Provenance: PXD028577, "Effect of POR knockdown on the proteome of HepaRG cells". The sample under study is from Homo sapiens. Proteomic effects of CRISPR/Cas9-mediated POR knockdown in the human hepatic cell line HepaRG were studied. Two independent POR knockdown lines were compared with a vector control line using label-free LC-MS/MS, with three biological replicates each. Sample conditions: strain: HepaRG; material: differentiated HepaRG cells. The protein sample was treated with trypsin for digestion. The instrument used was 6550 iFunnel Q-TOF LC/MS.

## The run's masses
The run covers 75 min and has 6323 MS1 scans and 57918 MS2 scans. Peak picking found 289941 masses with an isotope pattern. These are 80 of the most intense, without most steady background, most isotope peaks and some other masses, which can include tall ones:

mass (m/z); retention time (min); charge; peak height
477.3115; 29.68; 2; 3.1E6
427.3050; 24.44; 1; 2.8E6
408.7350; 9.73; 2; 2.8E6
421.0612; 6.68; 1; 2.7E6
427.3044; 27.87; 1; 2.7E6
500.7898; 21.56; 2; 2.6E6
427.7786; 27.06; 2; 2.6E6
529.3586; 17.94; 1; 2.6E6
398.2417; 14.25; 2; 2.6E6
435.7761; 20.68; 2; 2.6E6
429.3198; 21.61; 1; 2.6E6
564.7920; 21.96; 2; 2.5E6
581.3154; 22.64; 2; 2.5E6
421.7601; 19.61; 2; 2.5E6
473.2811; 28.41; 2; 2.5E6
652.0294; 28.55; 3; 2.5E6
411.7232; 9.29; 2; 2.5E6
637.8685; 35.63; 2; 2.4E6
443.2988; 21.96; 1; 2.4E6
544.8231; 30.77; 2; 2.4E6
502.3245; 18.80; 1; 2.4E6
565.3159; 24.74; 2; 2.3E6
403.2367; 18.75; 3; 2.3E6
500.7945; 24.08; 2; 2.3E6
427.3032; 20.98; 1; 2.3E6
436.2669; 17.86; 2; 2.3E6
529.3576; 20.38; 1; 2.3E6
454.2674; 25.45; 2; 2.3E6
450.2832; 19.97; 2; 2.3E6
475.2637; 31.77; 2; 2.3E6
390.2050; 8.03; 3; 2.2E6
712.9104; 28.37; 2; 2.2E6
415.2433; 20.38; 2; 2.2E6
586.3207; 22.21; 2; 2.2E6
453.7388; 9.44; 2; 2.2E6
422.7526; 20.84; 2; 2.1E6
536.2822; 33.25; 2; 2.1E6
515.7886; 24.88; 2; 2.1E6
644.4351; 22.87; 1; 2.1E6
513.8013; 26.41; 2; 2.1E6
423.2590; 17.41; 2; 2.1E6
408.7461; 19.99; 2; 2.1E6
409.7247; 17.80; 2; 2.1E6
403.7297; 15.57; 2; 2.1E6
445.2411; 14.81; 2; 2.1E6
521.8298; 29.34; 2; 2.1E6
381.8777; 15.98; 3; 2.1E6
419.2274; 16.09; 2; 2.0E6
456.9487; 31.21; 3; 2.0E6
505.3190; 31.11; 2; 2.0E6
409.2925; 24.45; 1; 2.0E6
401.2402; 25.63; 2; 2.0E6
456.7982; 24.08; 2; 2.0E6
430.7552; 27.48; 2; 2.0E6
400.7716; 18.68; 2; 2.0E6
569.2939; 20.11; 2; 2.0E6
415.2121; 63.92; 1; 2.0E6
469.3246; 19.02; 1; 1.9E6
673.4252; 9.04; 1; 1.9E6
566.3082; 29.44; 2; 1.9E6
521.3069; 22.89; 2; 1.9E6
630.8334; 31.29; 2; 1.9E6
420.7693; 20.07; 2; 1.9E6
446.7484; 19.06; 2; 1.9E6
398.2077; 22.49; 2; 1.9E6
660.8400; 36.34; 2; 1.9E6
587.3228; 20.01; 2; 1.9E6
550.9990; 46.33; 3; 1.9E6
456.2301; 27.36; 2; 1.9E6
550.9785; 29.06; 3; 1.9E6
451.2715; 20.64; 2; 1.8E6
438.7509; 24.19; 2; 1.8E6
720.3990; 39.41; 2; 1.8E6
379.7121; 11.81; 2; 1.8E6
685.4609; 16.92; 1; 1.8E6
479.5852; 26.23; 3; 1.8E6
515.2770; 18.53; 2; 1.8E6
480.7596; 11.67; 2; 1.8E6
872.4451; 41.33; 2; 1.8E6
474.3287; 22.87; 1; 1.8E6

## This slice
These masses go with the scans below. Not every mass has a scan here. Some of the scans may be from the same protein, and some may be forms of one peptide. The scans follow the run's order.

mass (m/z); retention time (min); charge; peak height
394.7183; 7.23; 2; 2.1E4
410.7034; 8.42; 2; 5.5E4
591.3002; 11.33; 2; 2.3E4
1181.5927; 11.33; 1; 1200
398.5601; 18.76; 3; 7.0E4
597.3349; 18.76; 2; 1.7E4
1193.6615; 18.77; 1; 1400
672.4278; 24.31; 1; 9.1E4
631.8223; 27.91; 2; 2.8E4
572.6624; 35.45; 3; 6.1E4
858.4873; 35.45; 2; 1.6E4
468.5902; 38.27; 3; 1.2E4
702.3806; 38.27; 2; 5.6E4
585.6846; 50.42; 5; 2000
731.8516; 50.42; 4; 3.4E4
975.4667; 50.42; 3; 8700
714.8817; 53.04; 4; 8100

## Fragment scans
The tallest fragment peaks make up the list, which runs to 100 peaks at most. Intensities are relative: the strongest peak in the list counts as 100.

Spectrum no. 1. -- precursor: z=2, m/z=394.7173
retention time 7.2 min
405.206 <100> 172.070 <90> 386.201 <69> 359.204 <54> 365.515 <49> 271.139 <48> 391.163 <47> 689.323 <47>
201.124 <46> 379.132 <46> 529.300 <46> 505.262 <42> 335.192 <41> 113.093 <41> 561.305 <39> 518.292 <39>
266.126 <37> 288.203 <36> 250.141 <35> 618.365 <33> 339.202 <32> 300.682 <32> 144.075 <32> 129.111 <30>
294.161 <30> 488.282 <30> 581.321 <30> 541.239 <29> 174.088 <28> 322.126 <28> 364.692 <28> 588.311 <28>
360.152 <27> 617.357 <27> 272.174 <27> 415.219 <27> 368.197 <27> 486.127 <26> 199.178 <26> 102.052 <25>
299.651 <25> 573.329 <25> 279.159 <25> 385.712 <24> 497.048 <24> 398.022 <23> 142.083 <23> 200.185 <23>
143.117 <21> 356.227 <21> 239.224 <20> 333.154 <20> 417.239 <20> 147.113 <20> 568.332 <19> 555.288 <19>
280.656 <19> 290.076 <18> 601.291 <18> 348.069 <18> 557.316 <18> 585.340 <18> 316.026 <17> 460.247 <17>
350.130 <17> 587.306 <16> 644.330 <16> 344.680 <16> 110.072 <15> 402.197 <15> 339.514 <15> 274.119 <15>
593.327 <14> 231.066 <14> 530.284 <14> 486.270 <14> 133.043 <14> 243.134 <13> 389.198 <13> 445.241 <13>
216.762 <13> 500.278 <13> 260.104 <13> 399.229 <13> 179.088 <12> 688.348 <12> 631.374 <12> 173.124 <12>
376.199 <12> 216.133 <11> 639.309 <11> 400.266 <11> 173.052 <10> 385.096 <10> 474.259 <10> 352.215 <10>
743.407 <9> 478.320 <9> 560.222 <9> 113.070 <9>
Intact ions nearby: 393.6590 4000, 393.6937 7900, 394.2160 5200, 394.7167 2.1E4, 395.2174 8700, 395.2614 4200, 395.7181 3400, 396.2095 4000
Proposed peptides:
  GNVLGNSK | near certain
Peak annotations: 144.08 (a2+); 147.11 (y1+); 172.07 (b2+); 216.13 (y2-H2O+); 271.14 (b3+); 385.71 (precursor-H2O++); 386.20 (precursor-NH3++); 405.21 (y4+); 500.28 (y5-H2O+); 518.29 (y5+); 555.29 (b6+); 617.36 (y6+)

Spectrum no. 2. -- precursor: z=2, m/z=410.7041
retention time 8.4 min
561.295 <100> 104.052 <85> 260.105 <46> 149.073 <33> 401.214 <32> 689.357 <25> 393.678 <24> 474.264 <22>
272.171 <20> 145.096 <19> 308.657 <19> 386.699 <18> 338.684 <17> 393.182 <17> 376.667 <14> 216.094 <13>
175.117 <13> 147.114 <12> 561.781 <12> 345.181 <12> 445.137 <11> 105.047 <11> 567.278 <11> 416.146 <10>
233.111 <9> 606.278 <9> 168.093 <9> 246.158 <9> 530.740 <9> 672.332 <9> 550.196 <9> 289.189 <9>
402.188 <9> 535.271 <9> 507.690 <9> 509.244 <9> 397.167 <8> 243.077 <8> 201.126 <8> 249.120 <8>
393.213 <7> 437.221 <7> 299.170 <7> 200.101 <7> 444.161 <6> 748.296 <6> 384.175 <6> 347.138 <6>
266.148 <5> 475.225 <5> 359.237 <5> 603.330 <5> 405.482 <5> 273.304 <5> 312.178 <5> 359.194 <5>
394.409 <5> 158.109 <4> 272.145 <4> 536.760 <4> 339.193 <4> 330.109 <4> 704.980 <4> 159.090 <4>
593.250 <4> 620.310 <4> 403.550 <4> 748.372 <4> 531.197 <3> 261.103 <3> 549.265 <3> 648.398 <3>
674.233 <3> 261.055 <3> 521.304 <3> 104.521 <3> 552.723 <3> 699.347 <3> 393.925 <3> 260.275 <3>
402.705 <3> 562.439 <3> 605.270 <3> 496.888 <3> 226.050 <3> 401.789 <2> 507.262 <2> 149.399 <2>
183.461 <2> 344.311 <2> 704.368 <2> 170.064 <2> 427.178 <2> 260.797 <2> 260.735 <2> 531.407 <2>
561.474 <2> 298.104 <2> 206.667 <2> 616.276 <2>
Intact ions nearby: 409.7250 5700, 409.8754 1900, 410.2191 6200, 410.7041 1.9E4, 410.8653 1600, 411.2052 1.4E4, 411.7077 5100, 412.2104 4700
Proposed peptides:
  MQSDLAR | near certain
Peak annotations: 104.05 (imm(M)); 175.12 (y1+); 243.08 (b2-NH3+); 246.16 (y2+); 260.11 (b2+); 272.15 (y5-H2O++); 330.11 (b3-NH3+); 345.18 (y6++); 347.14 (b3+); 359.24 (y3+); 402.19 (precursor-NH3++); 445.14 (b4-NH3+); 474.26 (y4+); 561.30 (y5+); 672.33 (y6-NH3+); 689.36 (y6+)

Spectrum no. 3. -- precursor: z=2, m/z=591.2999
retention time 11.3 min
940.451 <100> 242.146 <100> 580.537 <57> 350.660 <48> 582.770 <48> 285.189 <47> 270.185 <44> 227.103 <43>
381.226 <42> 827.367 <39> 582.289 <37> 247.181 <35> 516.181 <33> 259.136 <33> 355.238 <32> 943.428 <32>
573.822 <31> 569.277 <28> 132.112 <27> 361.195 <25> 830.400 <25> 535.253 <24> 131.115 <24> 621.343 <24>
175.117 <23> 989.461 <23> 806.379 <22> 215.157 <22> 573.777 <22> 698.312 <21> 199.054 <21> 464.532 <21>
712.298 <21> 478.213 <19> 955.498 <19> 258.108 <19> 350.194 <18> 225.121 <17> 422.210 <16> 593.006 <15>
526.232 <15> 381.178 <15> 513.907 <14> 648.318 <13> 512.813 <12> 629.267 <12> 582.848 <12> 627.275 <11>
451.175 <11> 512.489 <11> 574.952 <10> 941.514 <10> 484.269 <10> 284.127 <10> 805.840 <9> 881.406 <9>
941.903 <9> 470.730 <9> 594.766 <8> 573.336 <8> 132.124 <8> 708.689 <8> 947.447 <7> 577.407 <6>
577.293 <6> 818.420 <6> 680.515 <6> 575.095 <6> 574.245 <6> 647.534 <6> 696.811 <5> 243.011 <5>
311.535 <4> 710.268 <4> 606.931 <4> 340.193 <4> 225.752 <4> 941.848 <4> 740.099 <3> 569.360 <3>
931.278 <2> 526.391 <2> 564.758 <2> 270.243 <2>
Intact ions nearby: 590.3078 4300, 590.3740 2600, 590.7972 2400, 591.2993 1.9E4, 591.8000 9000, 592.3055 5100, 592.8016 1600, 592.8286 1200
Proposed peptides:
  LQLEEEQHR | near certain
Peak annotations: 175.12 (y1+); 225.12 (b2-NH3+); 242.15 (b2+); 355.24 (b3+); 470.73 (y7++); 484.27 (b4+); 569.28 (y4+); 582.29 (precursor-H2O++); 698.31 (y5+); 827.37 (y6+); 940.45 (y7+); 989.46 (b8-H2O+)

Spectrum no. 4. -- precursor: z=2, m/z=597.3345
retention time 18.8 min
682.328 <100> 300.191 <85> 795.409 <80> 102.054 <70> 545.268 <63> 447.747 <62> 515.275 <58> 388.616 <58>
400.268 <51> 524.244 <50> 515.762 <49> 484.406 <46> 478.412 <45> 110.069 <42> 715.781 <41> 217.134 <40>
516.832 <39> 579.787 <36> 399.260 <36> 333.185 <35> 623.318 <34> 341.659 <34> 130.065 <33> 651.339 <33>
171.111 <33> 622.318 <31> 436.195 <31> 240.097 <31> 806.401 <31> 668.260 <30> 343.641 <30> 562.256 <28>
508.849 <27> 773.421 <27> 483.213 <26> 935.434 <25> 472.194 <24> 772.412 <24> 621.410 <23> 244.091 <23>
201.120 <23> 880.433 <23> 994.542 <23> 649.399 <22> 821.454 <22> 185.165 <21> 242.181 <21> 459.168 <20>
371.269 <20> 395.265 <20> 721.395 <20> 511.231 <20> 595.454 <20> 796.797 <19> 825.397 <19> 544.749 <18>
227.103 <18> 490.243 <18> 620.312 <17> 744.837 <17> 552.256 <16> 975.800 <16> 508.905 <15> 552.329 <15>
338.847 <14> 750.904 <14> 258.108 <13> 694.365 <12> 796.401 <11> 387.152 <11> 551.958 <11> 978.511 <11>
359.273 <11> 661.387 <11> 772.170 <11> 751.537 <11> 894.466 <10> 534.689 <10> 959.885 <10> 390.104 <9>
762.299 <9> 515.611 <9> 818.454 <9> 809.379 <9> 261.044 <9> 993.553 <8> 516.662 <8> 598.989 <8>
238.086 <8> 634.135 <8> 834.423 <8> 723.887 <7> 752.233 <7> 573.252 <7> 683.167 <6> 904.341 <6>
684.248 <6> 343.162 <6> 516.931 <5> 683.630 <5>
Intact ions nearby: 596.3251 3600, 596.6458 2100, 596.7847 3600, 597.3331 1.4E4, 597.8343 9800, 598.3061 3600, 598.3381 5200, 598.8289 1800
Proposed peptides:
  SIVVIHPDTGR | near certain
Peak annotations: 110.07 (imm(H)); 201.12 (b2+); 300.19 (b3+); 333.19 (y3+); 399.26 (b4+); 447.75 (y8++); 545.27 (y5+); 621.41 (a6+); 649.40 (b6+); 682.33 (y6+); 795.41 (y7+); 894.47 (y8+); 993.55 (y9+)

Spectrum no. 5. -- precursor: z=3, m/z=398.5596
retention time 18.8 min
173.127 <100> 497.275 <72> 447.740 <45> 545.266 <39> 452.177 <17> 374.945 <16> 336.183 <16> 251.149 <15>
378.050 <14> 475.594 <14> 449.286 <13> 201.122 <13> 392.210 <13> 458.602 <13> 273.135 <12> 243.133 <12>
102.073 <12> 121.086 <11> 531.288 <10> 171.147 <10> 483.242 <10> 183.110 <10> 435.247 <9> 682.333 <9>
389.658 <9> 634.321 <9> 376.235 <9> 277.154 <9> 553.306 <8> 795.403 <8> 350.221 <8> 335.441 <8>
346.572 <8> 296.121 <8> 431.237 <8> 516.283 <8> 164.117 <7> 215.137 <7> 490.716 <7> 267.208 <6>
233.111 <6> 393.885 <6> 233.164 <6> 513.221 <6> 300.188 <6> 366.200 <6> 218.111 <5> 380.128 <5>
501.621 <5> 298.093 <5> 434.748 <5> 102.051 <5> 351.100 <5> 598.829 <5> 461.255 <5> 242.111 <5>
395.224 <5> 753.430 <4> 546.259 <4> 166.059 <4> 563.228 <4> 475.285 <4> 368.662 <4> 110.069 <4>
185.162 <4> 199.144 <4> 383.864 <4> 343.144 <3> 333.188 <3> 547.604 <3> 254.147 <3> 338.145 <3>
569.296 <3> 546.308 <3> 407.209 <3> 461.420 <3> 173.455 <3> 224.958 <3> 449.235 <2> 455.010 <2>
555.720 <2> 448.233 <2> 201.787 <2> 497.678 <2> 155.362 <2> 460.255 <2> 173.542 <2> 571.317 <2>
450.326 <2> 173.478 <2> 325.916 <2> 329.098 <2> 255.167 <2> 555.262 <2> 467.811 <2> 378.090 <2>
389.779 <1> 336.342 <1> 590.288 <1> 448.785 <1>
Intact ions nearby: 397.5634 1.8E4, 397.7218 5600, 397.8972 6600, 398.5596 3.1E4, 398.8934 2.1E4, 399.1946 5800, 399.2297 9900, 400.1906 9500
Same neutral mass as scan 4, in a different charge state and at about the same time. Recurring here: that scan's b2+, b3+, y3+, y5+, y6+, y7+ and y8++.
Proposed peptides:
  SIVVIHPDTGR | near certain
Peak annotations: 110.07 (imm(H)); 173.13 (a2+); 183.11 (b2-H2O+); 201.12 (b2+); 273.14 (y5++); 300.19 (b3+); 333.19 (y3+); 431.24 (b8++); 447.74 (y8++); 449.29 (internal-VVIH); 497.28 (y9++); 545.27 (y5+); 682.33 (y6+); 795.40 (y7+)

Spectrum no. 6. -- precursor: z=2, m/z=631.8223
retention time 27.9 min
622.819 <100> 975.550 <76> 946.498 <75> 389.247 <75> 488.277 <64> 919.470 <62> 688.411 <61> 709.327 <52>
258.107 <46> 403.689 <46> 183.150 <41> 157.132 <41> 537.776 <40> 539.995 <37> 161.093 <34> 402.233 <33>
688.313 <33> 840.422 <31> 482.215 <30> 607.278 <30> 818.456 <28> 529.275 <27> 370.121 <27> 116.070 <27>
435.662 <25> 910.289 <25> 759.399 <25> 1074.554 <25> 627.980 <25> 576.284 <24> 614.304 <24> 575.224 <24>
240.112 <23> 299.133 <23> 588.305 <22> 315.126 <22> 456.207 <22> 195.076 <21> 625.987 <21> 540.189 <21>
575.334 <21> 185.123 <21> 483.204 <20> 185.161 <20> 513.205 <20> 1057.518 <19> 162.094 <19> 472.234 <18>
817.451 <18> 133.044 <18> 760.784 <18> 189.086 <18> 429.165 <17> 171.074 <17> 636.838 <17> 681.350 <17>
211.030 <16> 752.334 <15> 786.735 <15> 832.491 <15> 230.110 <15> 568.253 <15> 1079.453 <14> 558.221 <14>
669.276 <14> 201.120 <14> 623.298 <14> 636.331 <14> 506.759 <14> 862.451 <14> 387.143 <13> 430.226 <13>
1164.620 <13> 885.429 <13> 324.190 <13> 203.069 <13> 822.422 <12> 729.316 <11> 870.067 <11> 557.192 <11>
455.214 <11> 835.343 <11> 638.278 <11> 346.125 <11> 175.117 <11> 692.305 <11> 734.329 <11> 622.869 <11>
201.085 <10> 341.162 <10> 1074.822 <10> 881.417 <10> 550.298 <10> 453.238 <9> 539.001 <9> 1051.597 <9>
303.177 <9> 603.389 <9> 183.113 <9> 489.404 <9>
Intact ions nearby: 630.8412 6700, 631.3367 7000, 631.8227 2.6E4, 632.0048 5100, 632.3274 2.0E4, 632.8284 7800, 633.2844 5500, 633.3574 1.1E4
Proposed peptides:
  STQEEIWTLR | near certain
Peak annotations: 161.09 (a2+); 171.07 (b2-H2O+); 175.12 (y1+); 189.09 (b2+); 299.13 (b3-H2O+); 389.25 (y3+); 429.17 (b4-NH3+); 529.28 (y8-NH3++); 537.78 (y8++); 575.22 (b5+); 575.33 (y4+); 588.31 (y9++); 622.82 (precursor-H2O++); 623.30 (precursor-NH3++); 688.31 (b6+); 688.41 (y5+); 817.45 (y6+); 946.50 (y7+); 1057.52 (y8-NH3+); 1074.55 (y8+)

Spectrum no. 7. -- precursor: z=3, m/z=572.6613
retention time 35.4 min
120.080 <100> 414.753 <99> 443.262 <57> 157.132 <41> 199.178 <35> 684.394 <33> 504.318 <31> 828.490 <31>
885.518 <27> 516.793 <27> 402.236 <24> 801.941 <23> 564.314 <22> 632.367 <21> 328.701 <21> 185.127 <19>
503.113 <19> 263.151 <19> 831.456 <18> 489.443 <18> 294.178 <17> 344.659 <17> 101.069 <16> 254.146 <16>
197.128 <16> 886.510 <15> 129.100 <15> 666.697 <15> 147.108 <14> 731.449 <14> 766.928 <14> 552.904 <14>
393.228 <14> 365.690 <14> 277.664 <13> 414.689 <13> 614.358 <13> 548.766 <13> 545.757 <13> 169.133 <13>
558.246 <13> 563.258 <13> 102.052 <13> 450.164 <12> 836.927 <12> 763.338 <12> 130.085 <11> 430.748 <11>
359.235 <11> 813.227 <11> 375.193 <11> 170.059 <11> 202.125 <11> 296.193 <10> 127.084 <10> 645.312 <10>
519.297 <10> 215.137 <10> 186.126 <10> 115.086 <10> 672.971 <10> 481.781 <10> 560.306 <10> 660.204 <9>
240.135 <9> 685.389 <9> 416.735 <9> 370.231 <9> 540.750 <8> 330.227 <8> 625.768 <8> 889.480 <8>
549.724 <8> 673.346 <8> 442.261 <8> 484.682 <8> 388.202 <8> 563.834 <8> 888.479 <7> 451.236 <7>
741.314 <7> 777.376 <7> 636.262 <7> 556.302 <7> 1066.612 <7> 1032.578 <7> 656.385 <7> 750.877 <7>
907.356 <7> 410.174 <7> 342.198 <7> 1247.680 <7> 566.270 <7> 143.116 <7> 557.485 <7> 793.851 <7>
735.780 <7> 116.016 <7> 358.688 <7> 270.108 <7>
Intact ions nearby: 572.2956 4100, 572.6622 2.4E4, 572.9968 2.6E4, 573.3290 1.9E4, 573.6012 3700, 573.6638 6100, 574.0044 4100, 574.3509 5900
Proposed peptides:
  IAKEEIFGPVQPLFK | near certain
Peak annotations: 101.07 (imm(Q)); 120.08 (imm(F)); 130.09 (y1-NH3+); 157.13 (a2+); 169.13 (internal-PV-CO); 185.13 (b2+); 197.13 (internal-PV); 294.18 (y2+); 296.19 (b3-NH3+); 414.75 (y7++); 442.26 (b4+); 443.26 (y8++); 504.32 (y4+); 516.79 (y9++); 632.37 (y5+); 684.39 (b6+); 731.45 (y6+); 801.94 (y14++); 828.49 (y7+); 831.46 (b7+); 885.52 (y8+); 888.48 (b8+); 889.48 (b8+ iso1); 1032.58 (y9+); 1066.61 (b10-H2O+)

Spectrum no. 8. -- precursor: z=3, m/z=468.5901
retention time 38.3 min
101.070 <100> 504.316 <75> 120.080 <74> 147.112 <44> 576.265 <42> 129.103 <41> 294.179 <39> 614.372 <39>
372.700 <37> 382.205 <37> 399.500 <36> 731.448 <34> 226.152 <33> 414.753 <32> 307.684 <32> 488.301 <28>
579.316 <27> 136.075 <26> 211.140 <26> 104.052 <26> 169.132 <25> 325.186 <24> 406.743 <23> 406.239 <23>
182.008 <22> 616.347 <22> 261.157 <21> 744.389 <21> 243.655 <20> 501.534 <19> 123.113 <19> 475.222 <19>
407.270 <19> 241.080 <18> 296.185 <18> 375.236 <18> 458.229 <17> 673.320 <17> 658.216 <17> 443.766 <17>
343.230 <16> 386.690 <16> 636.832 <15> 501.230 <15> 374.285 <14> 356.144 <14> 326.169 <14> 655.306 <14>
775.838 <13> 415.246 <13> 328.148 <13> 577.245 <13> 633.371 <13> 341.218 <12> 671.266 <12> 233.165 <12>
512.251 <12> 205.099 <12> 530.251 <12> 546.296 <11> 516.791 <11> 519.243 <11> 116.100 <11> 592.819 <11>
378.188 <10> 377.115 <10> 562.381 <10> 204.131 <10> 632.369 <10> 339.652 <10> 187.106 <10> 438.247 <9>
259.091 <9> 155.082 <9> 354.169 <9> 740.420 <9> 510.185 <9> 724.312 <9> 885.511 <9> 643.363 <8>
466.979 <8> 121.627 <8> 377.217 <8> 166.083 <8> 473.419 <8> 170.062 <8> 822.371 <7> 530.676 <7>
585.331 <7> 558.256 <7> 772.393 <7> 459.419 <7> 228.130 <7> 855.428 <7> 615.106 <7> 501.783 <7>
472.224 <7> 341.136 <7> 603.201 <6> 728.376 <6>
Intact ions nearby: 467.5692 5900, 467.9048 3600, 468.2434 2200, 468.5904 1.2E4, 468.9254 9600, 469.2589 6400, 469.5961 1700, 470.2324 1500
Compared with scan 7, this peptide measures about 312.21 Da lighter. The peaks in common include scan 7's y2+, y4+, y5+, y6+, y7++, y8+ and y9++. Shifted by that mass: scan 7's b7+ to 519.24 (b4+ here), b8+ to 576.27 (b5+ here).
Proposed peptides:
  EEIFGPVQPLFK | near certain
Peak annotations: 101.07 (imm(Q)); 120.08 (imm(F)); 129.10 (y1-H2O+); 147.11 (y1+); 241.08 (b2-H2O+); 259.09 (b2+); 294.18 (y2+); 325.19 (internal-PVQ); 354.17 (b3-H2O+); 382.21 (internal-GPVQ); 406.24 (y7-NH3++); 406.74 (y7-NH3++ iso1); 407.27 (y3+); 414.75 (y7++); 501.23 (b4-H2O+); 504.32 (y4+); 516.79 (y9++); 519.24 (b4+); 558.26 (b5-H2O+); 576.27 (b5+); 632.37 (y5+); 655.31 (b6-H2O+); 673.32 (b6+); 731.45 (y6+); 744.39 (a7+); 772.39 (b7+); 885.51 (y8+)

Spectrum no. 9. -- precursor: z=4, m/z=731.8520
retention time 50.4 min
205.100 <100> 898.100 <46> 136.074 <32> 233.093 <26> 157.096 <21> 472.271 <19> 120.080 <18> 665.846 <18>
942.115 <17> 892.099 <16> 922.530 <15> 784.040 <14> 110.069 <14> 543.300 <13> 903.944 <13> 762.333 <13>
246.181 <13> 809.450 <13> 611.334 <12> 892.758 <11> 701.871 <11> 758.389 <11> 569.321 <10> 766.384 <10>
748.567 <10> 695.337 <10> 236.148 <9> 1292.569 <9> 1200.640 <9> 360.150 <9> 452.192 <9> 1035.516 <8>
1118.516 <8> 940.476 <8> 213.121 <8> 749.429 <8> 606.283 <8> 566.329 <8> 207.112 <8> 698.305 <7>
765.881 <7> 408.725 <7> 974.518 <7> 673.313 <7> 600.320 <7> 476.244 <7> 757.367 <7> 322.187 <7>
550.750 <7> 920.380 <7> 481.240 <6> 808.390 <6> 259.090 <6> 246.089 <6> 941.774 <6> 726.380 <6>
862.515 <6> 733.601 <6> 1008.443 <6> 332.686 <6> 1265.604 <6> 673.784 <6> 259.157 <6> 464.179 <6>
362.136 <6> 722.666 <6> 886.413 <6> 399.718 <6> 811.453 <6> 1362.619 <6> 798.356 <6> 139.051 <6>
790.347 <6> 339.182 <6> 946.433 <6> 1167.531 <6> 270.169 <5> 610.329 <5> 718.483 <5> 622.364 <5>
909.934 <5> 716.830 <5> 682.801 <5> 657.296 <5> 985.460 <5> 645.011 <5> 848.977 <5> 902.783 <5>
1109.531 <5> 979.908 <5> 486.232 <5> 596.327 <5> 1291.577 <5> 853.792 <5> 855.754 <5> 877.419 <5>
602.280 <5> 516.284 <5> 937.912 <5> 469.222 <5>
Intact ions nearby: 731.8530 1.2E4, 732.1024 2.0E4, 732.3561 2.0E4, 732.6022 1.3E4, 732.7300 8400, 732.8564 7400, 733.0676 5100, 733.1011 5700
Proposed peptides:
  TMETLHLEYFEEAMNYLLSHPEVK | near certain
Peak annotations: 110.07 (imm(H)); 120.08 (imm(F)); 136.07 (imm(Y)); 205.10 (a2+); 233.09 (b2+); 246.09 (internal-MN); 246.18 (y2+); 259.09 (internal-EE); 362.14 (b3+); 469.22 (b8-H2O++); 472.27 (y4+); 481.24 (internal-ETLH); 543.30 (y9++); 550.75 (b9-H2O++); 600.32 (y10++); 665.85 (y11++); 757.37 (y13-NH3++); 762.33 (b12++); 765.88 (y13++); 766.38 (y13++ iso1); 808.39 (b7-H2O+); 809.45 (y7+); 898.10 (y22+++); 903.94 (y15++); 922.53 (y8+); 941.77 (y23+++); 942.12 (y23+++ iso1); 985.46 (y16++); 1118.52 (b9+); 1265.60 (b10+)

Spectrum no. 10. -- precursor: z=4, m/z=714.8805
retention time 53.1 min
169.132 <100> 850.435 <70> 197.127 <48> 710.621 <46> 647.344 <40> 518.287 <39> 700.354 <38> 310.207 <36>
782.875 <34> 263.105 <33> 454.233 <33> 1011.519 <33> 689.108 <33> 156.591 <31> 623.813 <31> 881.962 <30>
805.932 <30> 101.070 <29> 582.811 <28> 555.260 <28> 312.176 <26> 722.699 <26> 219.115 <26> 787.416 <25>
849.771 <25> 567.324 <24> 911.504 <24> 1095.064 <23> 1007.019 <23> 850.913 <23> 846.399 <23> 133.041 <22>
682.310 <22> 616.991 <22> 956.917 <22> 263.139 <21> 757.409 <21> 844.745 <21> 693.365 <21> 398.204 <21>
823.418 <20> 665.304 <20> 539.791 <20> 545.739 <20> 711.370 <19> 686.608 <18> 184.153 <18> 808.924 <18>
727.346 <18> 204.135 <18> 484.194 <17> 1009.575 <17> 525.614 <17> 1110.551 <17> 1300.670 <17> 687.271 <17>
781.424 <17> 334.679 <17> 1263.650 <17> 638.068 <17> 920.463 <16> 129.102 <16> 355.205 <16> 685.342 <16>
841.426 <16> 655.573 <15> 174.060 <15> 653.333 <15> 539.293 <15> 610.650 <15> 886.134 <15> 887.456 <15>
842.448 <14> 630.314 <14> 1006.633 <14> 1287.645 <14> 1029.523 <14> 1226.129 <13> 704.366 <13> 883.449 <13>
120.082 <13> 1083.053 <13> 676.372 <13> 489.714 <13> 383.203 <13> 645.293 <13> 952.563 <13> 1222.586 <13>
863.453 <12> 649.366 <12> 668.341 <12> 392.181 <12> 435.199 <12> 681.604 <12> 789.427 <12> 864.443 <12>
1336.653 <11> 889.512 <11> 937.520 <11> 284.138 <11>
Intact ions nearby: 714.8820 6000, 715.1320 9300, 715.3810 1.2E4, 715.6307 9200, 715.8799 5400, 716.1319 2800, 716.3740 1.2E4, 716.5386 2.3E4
Proposed peptides: unassigned

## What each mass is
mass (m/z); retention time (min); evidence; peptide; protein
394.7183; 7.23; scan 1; GNVLGNSK; GOLM1
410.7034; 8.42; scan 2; MQSDLAR; PPL
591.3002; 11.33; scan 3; LQLEEEQHR; PPL
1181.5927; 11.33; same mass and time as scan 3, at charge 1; LQLEEEQHR; PPL
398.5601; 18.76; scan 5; SIVVIHPDTGR; PPL
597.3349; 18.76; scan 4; SIVVIHPDTGR; PPL
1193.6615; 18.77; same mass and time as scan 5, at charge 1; SIVVIHPDTGR; PPL
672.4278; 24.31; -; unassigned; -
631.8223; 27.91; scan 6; STQEEIWTLR; PPL
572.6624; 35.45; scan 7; IAKEEIFGPVQPLFK; ALDH1B1
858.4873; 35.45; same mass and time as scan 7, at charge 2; IAKEEIFGPVQPLFK; ALDH1B1
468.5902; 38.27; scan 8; EEIFGPVQPLFK; ALDH1B1
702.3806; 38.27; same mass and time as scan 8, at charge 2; EEIFGPVQPLFK; ALDH1B1
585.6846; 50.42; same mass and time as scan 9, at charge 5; TMETLHLEYFEEAMNYLLSHPEVK; ACOT2
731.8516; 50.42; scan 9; TMETLHLEYFEEAMNYLLSHPEVK; ACOT2
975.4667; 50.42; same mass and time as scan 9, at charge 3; TMETLHLEYFEEAMNYLLSHPEVK; ACOT2
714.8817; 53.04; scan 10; unassigned; -

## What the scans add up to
- Scans 2, 3, 4, 5 and 6: 4 peptides of Periplakin (PPL, O60437). These scans cover residues 52-58, 915-924, 1464-1472 and 1657-1667 of its 1756 residues.
- Scans 7 and 8: 2 peptides of Aldehyde dehydrogenase X, mitochondrial (ALDH1B1, P30837). These scans cover residues 412-426 of its 517 residues.